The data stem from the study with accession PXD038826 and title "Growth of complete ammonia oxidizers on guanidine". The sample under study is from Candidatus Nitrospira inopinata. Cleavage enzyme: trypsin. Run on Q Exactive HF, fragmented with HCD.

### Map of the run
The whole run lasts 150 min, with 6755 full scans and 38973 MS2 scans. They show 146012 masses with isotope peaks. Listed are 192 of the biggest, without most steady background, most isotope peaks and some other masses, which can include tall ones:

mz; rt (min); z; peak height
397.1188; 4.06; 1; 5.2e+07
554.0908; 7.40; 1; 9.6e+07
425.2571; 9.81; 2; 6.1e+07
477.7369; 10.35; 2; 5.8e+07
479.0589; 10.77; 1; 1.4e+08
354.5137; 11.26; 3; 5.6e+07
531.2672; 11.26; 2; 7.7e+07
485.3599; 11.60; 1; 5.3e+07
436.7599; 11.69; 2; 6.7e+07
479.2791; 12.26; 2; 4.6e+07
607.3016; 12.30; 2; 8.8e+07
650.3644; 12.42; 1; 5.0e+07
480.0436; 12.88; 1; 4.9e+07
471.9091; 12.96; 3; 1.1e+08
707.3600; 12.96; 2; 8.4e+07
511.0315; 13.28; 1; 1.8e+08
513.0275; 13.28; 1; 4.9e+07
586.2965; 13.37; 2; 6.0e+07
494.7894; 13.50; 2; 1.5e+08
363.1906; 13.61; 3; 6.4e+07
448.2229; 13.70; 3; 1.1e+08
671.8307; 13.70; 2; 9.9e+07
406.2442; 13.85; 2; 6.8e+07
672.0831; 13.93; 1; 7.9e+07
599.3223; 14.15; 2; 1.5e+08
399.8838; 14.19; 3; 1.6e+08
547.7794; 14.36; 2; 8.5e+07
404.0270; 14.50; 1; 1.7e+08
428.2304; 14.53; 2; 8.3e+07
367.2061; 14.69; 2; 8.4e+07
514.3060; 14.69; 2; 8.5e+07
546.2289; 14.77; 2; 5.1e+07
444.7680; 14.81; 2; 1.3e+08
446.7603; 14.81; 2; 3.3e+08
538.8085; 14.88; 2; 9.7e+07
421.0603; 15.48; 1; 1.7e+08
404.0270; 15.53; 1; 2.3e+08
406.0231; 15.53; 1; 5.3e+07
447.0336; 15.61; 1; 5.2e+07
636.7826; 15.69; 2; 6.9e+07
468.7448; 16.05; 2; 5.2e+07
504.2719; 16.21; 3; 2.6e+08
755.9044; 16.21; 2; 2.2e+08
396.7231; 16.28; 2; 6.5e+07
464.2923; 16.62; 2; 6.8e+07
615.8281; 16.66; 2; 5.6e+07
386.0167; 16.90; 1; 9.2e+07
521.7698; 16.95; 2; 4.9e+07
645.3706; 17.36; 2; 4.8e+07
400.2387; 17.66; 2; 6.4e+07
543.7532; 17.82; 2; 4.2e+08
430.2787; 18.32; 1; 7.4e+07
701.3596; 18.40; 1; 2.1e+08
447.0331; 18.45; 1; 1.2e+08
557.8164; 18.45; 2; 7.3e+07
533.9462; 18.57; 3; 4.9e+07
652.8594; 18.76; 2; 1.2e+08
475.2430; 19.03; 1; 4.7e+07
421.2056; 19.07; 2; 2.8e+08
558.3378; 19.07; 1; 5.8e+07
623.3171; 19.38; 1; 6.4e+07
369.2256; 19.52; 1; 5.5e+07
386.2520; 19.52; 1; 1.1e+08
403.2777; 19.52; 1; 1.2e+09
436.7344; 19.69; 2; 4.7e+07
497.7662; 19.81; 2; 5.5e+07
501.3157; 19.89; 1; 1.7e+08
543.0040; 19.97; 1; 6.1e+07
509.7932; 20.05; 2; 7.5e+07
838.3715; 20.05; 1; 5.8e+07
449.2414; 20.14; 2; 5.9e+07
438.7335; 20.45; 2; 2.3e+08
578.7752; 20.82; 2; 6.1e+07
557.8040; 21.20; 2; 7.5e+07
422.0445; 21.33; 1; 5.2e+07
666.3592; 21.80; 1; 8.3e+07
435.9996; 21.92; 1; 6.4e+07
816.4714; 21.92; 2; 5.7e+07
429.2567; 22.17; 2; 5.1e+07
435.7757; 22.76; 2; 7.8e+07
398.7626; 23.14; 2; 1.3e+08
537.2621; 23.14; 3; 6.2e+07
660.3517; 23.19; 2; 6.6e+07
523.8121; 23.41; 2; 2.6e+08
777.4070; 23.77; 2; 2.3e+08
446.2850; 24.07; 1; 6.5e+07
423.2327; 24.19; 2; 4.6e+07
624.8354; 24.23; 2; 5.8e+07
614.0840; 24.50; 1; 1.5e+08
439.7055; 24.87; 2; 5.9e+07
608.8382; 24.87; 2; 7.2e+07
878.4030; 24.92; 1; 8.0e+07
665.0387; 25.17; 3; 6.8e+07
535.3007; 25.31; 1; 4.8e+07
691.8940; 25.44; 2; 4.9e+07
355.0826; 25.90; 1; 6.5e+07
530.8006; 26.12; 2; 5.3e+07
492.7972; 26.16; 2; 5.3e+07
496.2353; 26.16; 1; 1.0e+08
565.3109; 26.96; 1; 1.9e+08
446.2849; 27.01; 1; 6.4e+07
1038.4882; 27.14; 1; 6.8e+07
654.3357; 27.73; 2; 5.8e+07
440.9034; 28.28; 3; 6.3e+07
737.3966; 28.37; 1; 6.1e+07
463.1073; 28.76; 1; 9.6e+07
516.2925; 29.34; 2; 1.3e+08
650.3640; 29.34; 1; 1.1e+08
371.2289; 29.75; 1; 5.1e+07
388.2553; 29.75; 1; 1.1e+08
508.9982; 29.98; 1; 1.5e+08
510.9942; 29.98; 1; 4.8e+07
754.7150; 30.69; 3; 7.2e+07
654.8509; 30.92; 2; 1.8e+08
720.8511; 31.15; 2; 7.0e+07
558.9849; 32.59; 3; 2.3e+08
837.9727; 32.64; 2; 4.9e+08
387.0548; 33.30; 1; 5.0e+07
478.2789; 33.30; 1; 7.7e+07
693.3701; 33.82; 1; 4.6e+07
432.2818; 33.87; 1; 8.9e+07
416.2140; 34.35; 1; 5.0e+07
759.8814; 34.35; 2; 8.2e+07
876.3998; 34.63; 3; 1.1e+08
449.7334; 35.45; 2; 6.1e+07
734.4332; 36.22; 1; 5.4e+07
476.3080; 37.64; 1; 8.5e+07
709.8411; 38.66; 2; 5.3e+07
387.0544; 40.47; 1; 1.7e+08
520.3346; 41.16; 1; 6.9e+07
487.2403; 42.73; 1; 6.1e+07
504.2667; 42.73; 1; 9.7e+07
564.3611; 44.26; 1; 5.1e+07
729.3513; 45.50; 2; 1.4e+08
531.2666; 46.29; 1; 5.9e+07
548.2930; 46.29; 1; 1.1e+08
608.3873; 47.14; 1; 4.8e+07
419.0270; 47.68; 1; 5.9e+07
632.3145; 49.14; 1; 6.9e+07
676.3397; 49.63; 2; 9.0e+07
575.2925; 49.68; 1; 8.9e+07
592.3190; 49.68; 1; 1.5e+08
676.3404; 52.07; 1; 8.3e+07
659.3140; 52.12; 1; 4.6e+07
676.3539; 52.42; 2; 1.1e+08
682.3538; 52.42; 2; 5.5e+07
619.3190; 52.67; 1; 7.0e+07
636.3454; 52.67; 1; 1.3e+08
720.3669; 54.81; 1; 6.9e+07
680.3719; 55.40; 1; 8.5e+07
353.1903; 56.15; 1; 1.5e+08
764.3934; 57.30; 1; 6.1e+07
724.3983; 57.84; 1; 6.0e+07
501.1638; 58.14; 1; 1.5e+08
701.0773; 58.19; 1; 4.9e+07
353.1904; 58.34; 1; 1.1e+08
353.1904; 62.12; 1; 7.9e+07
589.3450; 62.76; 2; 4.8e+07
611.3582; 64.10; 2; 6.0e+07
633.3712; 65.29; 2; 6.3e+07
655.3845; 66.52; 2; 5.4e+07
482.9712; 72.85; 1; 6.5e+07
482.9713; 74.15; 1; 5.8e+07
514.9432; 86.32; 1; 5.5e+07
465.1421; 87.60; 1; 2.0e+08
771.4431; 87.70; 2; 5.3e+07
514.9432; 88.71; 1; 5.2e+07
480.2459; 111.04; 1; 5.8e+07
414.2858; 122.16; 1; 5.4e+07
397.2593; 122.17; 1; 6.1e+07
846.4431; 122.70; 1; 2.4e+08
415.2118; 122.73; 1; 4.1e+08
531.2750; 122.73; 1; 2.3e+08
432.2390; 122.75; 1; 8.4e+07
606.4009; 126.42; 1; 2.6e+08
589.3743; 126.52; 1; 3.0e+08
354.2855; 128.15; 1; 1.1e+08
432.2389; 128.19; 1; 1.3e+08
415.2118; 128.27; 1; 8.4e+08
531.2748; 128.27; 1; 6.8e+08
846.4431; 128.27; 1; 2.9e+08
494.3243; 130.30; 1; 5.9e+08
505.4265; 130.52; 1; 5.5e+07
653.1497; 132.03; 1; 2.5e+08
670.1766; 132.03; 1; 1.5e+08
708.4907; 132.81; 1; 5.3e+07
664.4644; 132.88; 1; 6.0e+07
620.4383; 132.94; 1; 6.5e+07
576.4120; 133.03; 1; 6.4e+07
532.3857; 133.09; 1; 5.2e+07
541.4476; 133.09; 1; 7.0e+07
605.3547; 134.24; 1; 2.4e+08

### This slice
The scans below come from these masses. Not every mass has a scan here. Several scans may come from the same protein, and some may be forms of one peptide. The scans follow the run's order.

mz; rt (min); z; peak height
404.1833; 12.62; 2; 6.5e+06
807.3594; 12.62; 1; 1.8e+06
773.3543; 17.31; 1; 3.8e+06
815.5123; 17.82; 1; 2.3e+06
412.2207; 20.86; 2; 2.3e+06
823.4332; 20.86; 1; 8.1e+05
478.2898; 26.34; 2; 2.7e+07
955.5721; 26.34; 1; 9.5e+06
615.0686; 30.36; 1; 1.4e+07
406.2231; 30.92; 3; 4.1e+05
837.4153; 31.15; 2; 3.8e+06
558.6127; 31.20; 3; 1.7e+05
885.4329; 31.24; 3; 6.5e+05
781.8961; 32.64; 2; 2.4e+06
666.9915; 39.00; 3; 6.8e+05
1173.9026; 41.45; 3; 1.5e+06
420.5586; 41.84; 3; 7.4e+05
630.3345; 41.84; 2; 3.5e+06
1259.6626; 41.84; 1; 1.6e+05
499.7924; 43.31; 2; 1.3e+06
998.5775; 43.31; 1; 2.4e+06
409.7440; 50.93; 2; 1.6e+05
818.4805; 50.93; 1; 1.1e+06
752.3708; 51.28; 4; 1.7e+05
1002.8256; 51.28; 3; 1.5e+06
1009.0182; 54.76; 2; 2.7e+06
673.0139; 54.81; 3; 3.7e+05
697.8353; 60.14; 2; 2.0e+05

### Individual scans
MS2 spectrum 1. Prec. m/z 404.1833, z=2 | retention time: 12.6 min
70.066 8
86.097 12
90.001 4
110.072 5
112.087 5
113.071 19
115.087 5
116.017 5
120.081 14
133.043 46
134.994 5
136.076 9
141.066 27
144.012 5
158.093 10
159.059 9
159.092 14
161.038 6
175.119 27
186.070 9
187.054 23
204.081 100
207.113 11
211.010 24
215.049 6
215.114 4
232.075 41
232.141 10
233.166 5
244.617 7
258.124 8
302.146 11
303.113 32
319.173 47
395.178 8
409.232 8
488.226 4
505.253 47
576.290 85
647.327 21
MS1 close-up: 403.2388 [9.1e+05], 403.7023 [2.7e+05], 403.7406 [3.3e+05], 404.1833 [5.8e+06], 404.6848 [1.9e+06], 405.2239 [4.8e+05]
Leading candidate: C[Carbamidomethyl]AAWSGR (99%)
Protein: Uncharacterized protein (NITINOP_1582, A0A0S4KTC6, Candidatus Nitrospira)
Labelled peaks: 112.09 [Imm-R-NH3] | 133.04 [a1] | 158.09 [y1-NH3] | 159.09 [Imm-W] | 175.12 [y1] | 204.08 [a2] | 215.11 [y2-NH3] | 232.08 [b2] | 232.14 [y2] | 244.62 [y4-NH3^2] | 258.12 [int. AW] | 302.15 [y3-NH3] | 303.11 [b3] | 319.17 [y3] | 395.18 [precursor-H2O^2] | 488.23 [y4-NH3] | 505.25 [y4] | 576.29 [y5] | 647.33 [y6]

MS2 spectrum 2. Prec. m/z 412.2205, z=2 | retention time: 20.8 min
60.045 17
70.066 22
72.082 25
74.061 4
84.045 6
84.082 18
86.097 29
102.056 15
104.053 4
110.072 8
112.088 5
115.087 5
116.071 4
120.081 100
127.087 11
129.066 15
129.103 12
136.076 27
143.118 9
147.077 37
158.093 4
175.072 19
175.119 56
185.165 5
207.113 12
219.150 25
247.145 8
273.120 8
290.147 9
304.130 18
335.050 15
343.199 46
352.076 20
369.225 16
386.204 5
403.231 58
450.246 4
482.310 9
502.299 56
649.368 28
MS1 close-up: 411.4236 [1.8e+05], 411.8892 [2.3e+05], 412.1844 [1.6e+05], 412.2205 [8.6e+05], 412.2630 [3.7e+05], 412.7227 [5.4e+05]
Leading candidate: SSFVIDR (99%)
Protein: Uncharacterized protein (NITINOP_1582, A0A0S4KTC6, Candidatus Nitrospira)
Labelled peaks: 60.05 [a1] | 72.08 [Imm-V] | 86.10 [Imm-L/I] | 112.09 [Imm-R-NH3] | 120.08 [Imm-F] | 147.08 [a2] | 158.09 [y1-NH3] | 175.07 [b2] | 175.12 [y1] | 219.15 [int. FV-CO] | 247.15 [int. FV] | 273.12 [y2-NH3] | 290.15 [y2] | 304.13 [b3-H2O] | 386.20 [y3-NH3] | 403.23 [y3] | 502.30 [y4] | 649.37 [y5]

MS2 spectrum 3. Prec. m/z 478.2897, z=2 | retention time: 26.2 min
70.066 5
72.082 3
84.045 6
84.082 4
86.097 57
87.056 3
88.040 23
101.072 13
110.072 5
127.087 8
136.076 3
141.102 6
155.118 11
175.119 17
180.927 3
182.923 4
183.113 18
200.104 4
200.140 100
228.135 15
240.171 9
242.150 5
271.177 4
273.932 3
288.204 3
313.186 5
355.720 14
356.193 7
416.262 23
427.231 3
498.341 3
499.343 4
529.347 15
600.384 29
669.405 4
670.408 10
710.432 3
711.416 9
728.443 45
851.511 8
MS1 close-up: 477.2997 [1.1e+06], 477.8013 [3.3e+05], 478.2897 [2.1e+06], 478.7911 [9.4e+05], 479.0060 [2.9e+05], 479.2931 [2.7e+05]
Leading candidate: NIQALGAIR (99%)
Protein: Uncharacterized protein (NITINOP_1582, A0A0S4KTC6, Candidatus Nitrospira)
Labelled peaks: 84.05 [Imm-Q-NH3] | 86.10 [Imm-L/I] | 87.06 [a1] | 101.07 [Imm-Q] | 175.12 [y1] | 200.10 [int. QA] | 200.14 [a2] | 228.14 [b2] | 242.15 [int. IQ] | 271.18 [y2-NH3] | 288.20 [y2] | 313.19 [int. IQA] | 356.19 [b3] | 416.26 [y4] | 427.23 [b4] | 529.35 [y5] | 600.38 [y6] | 711.42 [y7-NH3] | 728.44 [y7]

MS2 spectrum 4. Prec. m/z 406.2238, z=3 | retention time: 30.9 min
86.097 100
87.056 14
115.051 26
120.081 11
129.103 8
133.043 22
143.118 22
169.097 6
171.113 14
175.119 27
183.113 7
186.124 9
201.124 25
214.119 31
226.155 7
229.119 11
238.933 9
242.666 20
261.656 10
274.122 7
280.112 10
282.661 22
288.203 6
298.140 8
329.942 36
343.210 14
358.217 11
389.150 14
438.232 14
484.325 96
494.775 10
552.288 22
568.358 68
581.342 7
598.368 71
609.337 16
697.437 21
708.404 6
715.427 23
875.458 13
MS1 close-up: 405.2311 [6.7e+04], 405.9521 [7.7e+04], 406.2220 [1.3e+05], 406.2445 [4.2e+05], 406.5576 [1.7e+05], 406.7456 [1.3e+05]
Leading candidate: IDLC[Carbamidomethyl]FPKPAR (99%)
Protein: Uncharacterized protein (NITINOP_1582, A0A0S4KTC6, Candidatus Nitrospira)
Labelled peaks: 86.10 [Imm-L/I] | 120.08 [Imm-F] | 133.04 [Imm-C(cam)] | 175.12 [y1] | 201.12 [a2] | 229.12 [b2] | 343.21 [y3] | 358.22 [y6^2] | 389.15 [int. DLC[Carbamidomethyl]] | 438.23 [y7^2] | 494.78 [y8^2] | 552.29 [y9^2] | 568.36 [y5] | 715.43 [y6] | 875.46 [y7]

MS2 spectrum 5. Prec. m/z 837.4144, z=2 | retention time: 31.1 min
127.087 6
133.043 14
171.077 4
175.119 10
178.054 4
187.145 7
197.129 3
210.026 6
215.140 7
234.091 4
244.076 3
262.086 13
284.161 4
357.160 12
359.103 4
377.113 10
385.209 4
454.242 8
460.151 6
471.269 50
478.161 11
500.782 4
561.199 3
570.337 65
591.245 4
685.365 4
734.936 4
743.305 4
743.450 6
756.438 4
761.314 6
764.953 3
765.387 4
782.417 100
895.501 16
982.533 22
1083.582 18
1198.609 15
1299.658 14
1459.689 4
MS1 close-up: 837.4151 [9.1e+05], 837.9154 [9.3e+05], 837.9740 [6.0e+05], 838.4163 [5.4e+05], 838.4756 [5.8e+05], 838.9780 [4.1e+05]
Leading candidate: ITC[Carbamidomethyl]TDTSLPDVPQAR (99%)
Protein: Uncharacterized protein (NITINOP_1582, A0A0S4KTC6, Candidatus Nitrospira)
Labelled peaks: 133.04 [Imm-C(cam)] | 175.12 [y1] | 187.15 [a2] | 197.13 [b2-H2O] | 215.14 [b2] | 234.09 [int. TC[Carbamidomethyl]-CO] | 244.08 [int. TC[Carbamidomethyl]-H2O] | 262.09 [int. TC[Carbamidomethyl]] | 357.16 [b3-H2O] | 359.10 [int. C[Carbamidomethyl]TD-H2O] | 377.11 [int. C[Carbamidomethyl]TD] | 454.24 [y4-NH3] | 471.27 [y4] | 478.16 [int. TC[Carbamidomethyl]TD] | 570.34 [y5] | 591.25 [b5] | 685.37 [y6] | 761.31 [b7-H2O] | 765.39 [y7-NH3] | 782.42 [y7] | 895.50 [y8] | 982.53 [y9] | 1083.58 [y10] | 1198.61 [y11] | 1299.66 [y12] | 1459.69 [y13]

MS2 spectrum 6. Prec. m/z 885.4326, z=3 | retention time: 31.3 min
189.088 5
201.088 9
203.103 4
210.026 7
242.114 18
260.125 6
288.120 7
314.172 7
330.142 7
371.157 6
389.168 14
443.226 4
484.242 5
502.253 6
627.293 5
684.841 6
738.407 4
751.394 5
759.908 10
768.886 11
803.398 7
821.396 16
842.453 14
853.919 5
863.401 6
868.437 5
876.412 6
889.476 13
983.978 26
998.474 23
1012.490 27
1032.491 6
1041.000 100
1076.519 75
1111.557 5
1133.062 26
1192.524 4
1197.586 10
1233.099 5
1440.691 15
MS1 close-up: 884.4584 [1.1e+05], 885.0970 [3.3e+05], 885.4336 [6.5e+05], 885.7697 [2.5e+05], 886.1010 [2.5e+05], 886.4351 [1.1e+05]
Leading candidate: TSAELAGGPYTGTGTREDLGQTVTDR with an M+1 precursor (90%)
Protein: Uncharacterized protein (NITINOP_1582, A0A0S4KTC6, Candidatus Nitrospira)
Labelled peaks: 189.09 [b2] | 201.09 [int. AE] | 242.11 [b3-H2O] | 260.13 [b3] | 288.12 [int. SAE] | 314.17 [int. AEL] | 371.16 [b4-H2O] | 389.17 [b4] | 484.24 [b5-H2O] | 502.25 [b5] | 803.40 [y15^2] | 853.92 [y16^2] | 889.48 [y8] | 983.98 [y18^2] | 1012.49 [y19^2] | 1032.49 [y20-NH3^2] | 1041.00 [y20^2] | 1076.52 [y21^2] | 1133.06 [y22^2] | 1197.59 [y23^2] | 1233.10 [y24^2]

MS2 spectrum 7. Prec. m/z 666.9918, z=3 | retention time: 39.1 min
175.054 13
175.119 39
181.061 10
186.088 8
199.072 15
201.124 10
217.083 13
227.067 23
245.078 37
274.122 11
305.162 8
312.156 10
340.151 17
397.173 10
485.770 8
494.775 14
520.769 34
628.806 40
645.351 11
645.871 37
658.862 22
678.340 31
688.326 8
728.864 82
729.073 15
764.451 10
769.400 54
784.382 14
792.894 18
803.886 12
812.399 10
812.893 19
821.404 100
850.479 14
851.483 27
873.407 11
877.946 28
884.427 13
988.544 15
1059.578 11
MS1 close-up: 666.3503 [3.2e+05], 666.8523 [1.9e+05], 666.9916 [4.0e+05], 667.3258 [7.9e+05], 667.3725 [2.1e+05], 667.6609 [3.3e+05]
Leading candidate: EDLGQTVTDRN[Deamidated]GNYIFR (98%)
Protein: Uncharacterized protein (NITINOP_1582, A0A0S4KTC6, Candidatus Nitrospira)
Labelled peaks: 175.12 [y1] | 186.09 [int. GQ] | 201.12 [int. TV] | 217.08 [a2] | 227.07 [b2-H2O] | 245.08 [b2] | 305.16 [y2-NH3] | 340.15 [b3-H2O] | 397.17 [b4-H2O] | 520.77 [y8^2] | 628.81 [y10^2] | 678.34 [y11^2] | 728.86 [y12^2] | 769.40 [y6] | 784.38 [y13-NH3^2] | 792.89 [y13^2] | 812.40 [y14-H2O^2] | 812.89 [y14-NH3^2] | 821.40 [y14^2] | 877.95 [y15^2] | 884.43 [y7]

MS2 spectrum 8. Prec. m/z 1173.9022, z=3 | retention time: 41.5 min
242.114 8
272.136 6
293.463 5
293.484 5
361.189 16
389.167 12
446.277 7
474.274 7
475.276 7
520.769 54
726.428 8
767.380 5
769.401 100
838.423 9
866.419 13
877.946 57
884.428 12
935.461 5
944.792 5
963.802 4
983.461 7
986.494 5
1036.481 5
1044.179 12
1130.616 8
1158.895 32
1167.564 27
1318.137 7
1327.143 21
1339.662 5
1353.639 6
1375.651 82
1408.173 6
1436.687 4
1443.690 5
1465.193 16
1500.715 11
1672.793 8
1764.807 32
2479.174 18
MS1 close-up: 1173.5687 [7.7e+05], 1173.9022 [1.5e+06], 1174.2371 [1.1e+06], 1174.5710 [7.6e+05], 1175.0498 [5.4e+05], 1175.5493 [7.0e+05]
Leading candidate: TSAELAGGPYTGTGTREDLGQTVTDRN[Deamidated]GNYIFR with an M+1 precursor (60%)
Protein: Uncharacterized protein (NITINOP_1582, A0A0S4KTC6, Candidatus Nitrospira), if the peptide is right
Labelled peaks: 242.11 [b3-H2O] | 272.14 [int. DR] | 389.17 [b4] | 520.77 [y8^2] | 769.40 [y6] | 877.95 [y15^2] | 884.43 [y7] | 935.46 [y16^2] | 1167.56 [precursor-H2O^3] | 1318.14 [b26^2] | 1375.65 [b27^2] | 1408.17 [y25-NH3^2] | 1436.69 [y26-NH3^2] | 1465.19 [y27-NH3^2] | 1500.72 [y28-NH3^2] | 1672.79 [b32^2] | 1764.81 [b18] | 2479.17 [b25]

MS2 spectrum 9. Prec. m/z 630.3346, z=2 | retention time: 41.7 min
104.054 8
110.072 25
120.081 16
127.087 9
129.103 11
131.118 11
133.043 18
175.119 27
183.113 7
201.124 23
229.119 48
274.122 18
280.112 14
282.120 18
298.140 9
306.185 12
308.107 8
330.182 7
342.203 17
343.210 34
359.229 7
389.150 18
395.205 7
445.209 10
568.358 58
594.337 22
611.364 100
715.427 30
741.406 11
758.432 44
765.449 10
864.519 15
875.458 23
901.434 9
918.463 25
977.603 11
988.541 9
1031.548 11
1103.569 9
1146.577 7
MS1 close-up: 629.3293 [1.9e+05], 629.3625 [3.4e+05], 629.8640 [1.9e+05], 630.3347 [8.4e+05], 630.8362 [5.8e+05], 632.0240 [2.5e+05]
Relative to scan 4, this peptide measures about 43.01 Da heavier. Shared peaks include that scan's b2, y1 and y3. Moved by the same mass: that scan's y5 to 611.36, y6 to 758.43, y7 to 918.46.
Leading candidate: IDLC[Carbamidomethyl]FPK[Carbamyl]PAR (90%)
Protein: Uncharacterized protein (NITINOP_1582, A0A0S4KTC6, Candidatus Nitrospira)
Labelled peaks: 120.08 [Imm-F] | 133.04 [Imm-C(cam)] | 175.12 [y1] | 201.12 [a2] | 229.12 [b2] | 274.12 [int. LC[Carbamidomethyl]] | 280.11 [int. C[Carbamidomethyl]F-CO] | 306.19 [y5^2] | 308.11 [int. C[Carbamidomethyl]F] | 342.20 [b3] | 343.21 [y3] | 389.15 [int. DLC[Carbamidomethyl]] | 594.34 [y5-NH3] | 611.36 [y5] | 741.41 [y6-NH3] | 758.43 [y6] | 901.43 [y7-NH3] | 918.46 [y7] | 1031.55 [y8] | 1146.58 [y9]

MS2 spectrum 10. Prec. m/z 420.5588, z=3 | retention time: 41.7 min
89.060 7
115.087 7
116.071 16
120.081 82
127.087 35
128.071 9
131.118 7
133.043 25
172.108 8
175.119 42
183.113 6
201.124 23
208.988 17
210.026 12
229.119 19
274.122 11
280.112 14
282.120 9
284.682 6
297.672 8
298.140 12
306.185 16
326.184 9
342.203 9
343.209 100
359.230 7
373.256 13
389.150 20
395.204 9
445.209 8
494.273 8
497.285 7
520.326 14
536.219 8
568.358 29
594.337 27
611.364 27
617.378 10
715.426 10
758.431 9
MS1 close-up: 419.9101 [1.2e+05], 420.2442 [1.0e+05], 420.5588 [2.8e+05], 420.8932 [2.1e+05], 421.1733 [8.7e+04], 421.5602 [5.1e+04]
The same neutral mass as scan 9, at another charge and at about the same time. Shared peaks include that scan's b2, b3, y1, y3, y5, y5^2 and y6.
Leading candidate: IDLC[Carbamidomethyl]FPK[Carbamyl]PAR (90%)
Protein: Uncharacterized protein (NITINOP_1582, A0A0S4KTC6, Candidatus Nitrospira)
Labelled peaks: 120.08 [Imm-F] | 133.04 [Imm-C(cam)] | 172.11 [y3^2] | 175.12 [y1] | 201.12 [a2] | 229.12 [b2] | 274.12 [int. LC[Carbamidomethyl]] | 297.67 [y5-NH3^2] | 306.19 [y5^2] | 326.18 [y3-NH3] | 342.20 [b3] | 343.21 [y3] | 389.15 [int. DLC[Carbamidomethyl]] | 497.29 [y4-NH3] | 536.22 [int. DLC[Carbamidomethyl]F] | 594.34 [y5-NH3] | 611.36 [y5] | 758.43 [y6]

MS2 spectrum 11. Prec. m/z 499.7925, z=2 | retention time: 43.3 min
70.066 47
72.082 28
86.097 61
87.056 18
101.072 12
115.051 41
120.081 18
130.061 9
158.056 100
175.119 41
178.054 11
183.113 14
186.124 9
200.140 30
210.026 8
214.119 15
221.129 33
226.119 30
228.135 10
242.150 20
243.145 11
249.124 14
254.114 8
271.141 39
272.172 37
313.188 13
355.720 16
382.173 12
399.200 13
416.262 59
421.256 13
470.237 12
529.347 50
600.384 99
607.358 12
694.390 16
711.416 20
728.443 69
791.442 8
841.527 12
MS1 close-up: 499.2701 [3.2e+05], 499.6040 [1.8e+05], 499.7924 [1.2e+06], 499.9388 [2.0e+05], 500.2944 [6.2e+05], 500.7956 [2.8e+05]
Relative to scan 3, the neutral mass is about 43.01 Da heavier. Recurring here: that scan's y1, y4, y5, y6 and y7. Shifted by that mass: scan 3's b2 to 271.14, b3 to 399.20, b4 to 470.24.
Leading candidate: [Carbamyl]-NIQALGAIR (85%)
Protein: Uncharacterized protein (NITINOP_1582, A0A0S4KTC6, Candidatus Nitrospira)
Labelled peaks: 86.10 [Imm-L/I] | 87.06 [Imm-N] | 101.07 [Imm-Q] | 130.06 [a1] | 158.06 [b1] | 175.12 [y1] | 242.15 [int. IQ] | 243.15 [a2] | 254.11 [b2-NH3] | 271.14 [b2] | 313.19 [int. IQA] | 382.17 [b3-NH3] | 399.20 [b3] | 416.26 [y4] | 470.24 [b4] | 529.35 [y5] | 600.38 [y6] | 711.42 [y7-NH3] | 728.44 [y7] | 841.53 [y8]

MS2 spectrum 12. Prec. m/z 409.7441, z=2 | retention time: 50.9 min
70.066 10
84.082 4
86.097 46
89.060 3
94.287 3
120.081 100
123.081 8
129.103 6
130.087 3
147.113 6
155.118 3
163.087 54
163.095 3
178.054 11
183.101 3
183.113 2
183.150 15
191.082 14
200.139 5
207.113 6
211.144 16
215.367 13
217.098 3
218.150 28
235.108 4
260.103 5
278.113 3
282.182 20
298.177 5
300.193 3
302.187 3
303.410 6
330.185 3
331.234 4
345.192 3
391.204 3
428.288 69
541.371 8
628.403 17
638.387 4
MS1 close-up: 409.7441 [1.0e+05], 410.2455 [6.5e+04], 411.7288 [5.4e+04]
Leading candidate: [Carbamyl]-FSIPIAK (90%)
Protein: Uncharacterized protein (NITINOP_1582, A0A0S4KTC6, Candidatus Nitrospira)
Labelled peaks: 70.07 [Imm-P] | 84.08 [Imm-K-NH3] | 86.10 [Imm-L/I] | 120.08 [Imm-F] | 129.10 [y1-H2O] | 130.09 [y1-NH3] | 147.11 [y1] | 163.09 [a1] | 183.15 [int. IP-CO] | 191.08 [b1] | 200.14 [y2-H2O] | 211.14 [int. IP] | 218.15 [y2] | 260.10 [b2-H2O] | 278.11 [b2] | 282.18 [int. PIA] | 298.18 [int. SIP] | 331.23 [y3] | 428.29 [y4] | 541.37 [y5] | 628.40 [y6]

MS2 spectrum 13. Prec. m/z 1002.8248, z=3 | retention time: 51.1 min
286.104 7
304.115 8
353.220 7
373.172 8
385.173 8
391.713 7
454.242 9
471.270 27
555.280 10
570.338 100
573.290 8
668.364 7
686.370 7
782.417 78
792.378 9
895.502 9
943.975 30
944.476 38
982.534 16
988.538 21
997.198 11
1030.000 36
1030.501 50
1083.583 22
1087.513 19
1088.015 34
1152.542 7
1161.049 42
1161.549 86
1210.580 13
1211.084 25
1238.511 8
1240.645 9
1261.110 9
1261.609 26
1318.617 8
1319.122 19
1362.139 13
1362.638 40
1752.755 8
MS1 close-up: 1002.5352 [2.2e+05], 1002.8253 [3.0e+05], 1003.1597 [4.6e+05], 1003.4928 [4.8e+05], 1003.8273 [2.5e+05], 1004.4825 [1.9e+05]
Against scan 5, the neutral mass is about 1332.64 Da heavier. The peaks in common include that scan's y4, y5, y7, y8, y9 and y10.
Leading candidate: LGISDTVFDGDGRITC[Carbamidomethyl]TDTSLPDVPQAR (99%)
Protein: Uncharacterized protein (NITINOP_1582, A0A0S4KTC6, Candidatus Nitrospira)
Labelled peaks: 286.10 [int. SDT-H2O] | 304.12 [int. SDT] | 353.22 [b4-H2O] | 373.17 [int. GISD] | 391.71 [y7^2] | 454.24 [y4-NH3] | 471.27 [y4] | 570.34 [y5] | 668.36 [b7-H2O] | 686.37 [b7] | 782.42 [y7] | 895.50 [y8] | 943.98 [y17^2] | 944.48 [y17^2 isotope] | 982.53 [y9] | 1030.00 [y19^2] | 1030.50 [y19^2 isotope] | 1083.58 [y10] | 1087.51 [y20^2] | 1088.02 [y20^2 isotope] | 1152.54 [b22-H2O^2] | 1161.05 [y21^2] | 1161.55 [b22^2] | 1210.58 [y22^2] | 1211.08 [y22^2 isotope] | 1261.11 [y23^2] | 1261.61 [y23^2 isotope] | 1318.62 [y24^2] | 1319.12 [y24^2 isotope] | 1362.14 [y25^2] | 1362.64 [y25^2 isotope]

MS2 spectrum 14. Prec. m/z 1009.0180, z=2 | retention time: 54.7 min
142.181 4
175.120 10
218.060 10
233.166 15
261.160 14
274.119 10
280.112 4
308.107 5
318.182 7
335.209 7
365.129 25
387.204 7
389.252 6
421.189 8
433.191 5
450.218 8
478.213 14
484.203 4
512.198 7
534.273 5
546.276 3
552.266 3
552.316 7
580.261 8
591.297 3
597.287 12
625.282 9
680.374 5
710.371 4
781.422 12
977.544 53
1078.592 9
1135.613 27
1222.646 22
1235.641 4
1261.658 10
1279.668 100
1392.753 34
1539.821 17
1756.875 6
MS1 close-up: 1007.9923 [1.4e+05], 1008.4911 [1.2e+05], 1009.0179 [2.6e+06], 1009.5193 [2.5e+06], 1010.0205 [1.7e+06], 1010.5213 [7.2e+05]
Leading candidate: LFGC[Carbamidomethyl]FIGSGTPVTQYTIR (99%)
Protein: Uncharacterized protein (NITINOP_1582, A0A0S4KTC6, Candidatus Nitrospira)
Labelled peaks: 175.12 [y1] | 218.06 [int. GC[Carbamidomethyl]] | 233.17 [a2] | 261.16 [b2] | 280.11 [int. C[Carbamidomethyl]F-CO] | 308.11 [int. C[Carbamidomethyl]F] | 318.18 [b3] | 365.13 [int. FGC[Carbamidomethyl]] | 389.25 [y3] | 421.19 [int. C[Carbamidomethyl]FI] | 450.22 [a4] | 478.21 [b4] | 512.20 [int. FGC[Carbamidomethyl]F] | 552.32 [y4] | 597.29 [a5] | 625.28 [b5] | 680.37 [y5] | 781.42 [y6] | 977.54 [y8] | 1078.59 [y9] | 1135.61 [y10] | 1222.65 [y11] | 1261.66 [y12-H2O] | 1279.67 [y12] | 1392.75 [y13] | 1539.82 [y14] | 1756.88 [y16]

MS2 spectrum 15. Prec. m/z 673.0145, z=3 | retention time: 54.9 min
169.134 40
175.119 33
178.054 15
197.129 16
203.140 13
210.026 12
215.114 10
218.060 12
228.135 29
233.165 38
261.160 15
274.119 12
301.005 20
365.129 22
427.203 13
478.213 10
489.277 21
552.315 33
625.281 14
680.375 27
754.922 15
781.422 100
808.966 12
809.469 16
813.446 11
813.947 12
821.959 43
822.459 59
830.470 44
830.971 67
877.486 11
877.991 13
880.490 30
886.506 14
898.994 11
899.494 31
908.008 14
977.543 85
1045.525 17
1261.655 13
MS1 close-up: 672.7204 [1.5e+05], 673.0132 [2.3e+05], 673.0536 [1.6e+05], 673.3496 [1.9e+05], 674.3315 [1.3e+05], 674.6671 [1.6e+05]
Same neutral mass as scan 14, in a different charge state and at about the same time. The peaks in common include that scan's b2, b4, b5, y1, y4, y5, y6 and y8.
Leading candidate: LFGC[Carbamidomethyl]FIGSGTPVTQYTIR (99%)
Protein: Uncharacterized protein (NITINOP_1582, A0A0S4KTC6, Candidatus Nitrospira)
Labelled peaks: 169.13 [int. PV-CO] | 175.12 [y1] | 197.13 [int. PV] | 218.06 [int. GC[Carbamidomethyl]] | 233.17 [a2] | 261.16 [b2] | 365.13 [int. FGC[Carbamidomethyl]] | 478.21 [b4] | 489.28 [y8^2] | 552.32 [y4] | 625.28 [b5] | 680.38 [y5] | 781.42 [y6] | 880.49 [y7] | 977.54 [y8] | 1261.66 [y12-H2O]

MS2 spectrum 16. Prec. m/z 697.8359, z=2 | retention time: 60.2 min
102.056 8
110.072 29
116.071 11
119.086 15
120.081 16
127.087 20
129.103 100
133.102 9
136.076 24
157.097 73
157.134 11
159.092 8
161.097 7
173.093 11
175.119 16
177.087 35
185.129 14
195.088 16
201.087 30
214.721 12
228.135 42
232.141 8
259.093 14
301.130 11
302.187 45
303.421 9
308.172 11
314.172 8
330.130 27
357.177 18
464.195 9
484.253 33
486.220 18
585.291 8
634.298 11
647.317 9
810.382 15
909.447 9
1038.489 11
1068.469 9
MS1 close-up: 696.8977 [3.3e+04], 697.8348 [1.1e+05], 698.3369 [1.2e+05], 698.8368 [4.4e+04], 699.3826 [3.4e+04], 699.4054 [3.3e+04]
Leading candidate: no confident match

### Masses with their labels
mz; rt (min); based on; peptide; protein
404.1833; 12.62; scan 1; C[Carbamidomethyl]AAWSGR; Uncharacterized protein (A0A0S4KTC6)
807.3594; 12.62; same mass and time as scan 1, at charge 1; C[Carbamidomethyl]AAWSGR; Uncharacterized protein (A0A0S4KTC6)
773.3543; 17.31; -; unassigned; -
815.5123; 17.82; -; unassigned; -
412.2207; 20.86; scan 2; SSFVIDR; Uncharacterized protein (A0A0S4KTC6)
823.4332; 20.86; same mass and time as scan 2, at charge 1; SSFVIDR; Uncharacterized protein (A0A0S4KTC6)
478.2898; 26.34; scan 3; NIQALGAIR; Uncharacterized protein (A0A0S4KTC6)
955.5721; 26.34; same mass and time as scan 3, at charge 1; NIQALGAIR; Uncharacterized protein (A0A0S4KTC6)
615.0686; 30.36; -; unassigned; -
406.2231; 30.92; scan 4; IDLC[Carbamidomethyl]FPKPAR; Uncharacterized protein (A0A0S4KTC6)
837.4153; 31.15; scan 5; ITC[Carbamidomethyl]TDTSLPDVPQAR; Uncharacterized protein (A0A0S4KTC6)
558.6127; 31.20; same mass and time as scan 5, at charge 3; ITC[Carbamidomethyl]TDTSLPDVPQAR; Uncharacterized protein (A0A0S4KTC6)
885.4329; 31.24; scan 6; TSAELAGGPYTGTGTREDLGQTVTDR with an M+1 precursor; Uncharacterized protein (A0A0S4KTC6)
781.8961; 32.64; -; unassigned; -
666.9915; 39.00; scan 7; EDLGQTVTDRN[Deamidated]GNYIFR; Uncharacterized protein (A0A0S4KTC6)
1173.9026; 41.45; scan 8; TSAELAGGPYTGTGTREDLGQTVTDRN[Deamidated]GNYIFR with an M+1 precursor (uncertain); Uncharacterized protein (A0A0S4KTC6), if the peptide is right
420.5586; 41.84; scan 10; IDLC[Carbamidomethyl]FPK[Carbamyl]PAR; Uncharacterized protein (A0A0S4KTC6)
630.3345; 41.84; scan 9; IDLC[Carbamidomethyl]FPK[Carbamyl]PAR; Uncharacterized protein (A0A0S4KTC6)
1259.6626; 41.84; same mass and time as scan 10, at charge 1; IDLC[Carbamidomethyl]FPK[Carbamyl]PAR; Uncharacterized protein (A0A0S4KTC6)
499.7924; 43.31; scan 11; [Carbamyl]-NIQALGAIR; Uncharacterized protein (A0A0S4KTC6)
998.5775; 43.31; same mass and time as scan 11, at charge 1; [Carbamyl]-NIQALGAIR; Uncharacterized protein (A0A0S4KTC6)
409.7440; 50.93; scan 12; [Carbamyl]-FSIPIAK; Uncharacterized protein (A0A0S4KTC6)
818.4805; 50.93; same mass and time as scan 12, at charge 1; [Carbamyl]-FSIPIAK; Uncharacterized protein (A0A0S4KTC6)
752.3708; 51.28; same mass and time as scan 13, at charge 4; LGISDTVFDGDGRITC[Carbamidomethyl]TDTSLPDVPQAR; Uncharacterized protein (A0A0S4KTC6)
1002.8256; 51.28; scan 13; LGISDTVFDGDGRITC[Carbamidomethyl]TDTSLPDVPQAR; Uncharacterized protein (A0A0S4KTC6)
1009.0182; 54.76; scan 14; LFGC[Carbamidomethyl]FIGSGTPVTQYTIR; Uncharacterized protein (A0A0S4KTC6)
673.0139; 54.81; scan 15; LFGC[Carbamidomethyl]FIGSGTPVTQYTIR; Uncharacterized protein (A0A0S4KTC6)
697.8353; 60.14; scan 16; unassigned; -

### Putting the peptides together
- Scans 1, 2, 3, 4, 5, 6, 7, 9, 10, 11, 12, 13, 14 and 15: 10 peptides of Uncharacterized protein (NITINOP_1582, A0A0S4KTC6, Candidatus Nitrospira). These scans cover residues 234-240, 272-311, 363-372, 380-423 and 426-443 of its 725 residues. Scan 8 may belong here too.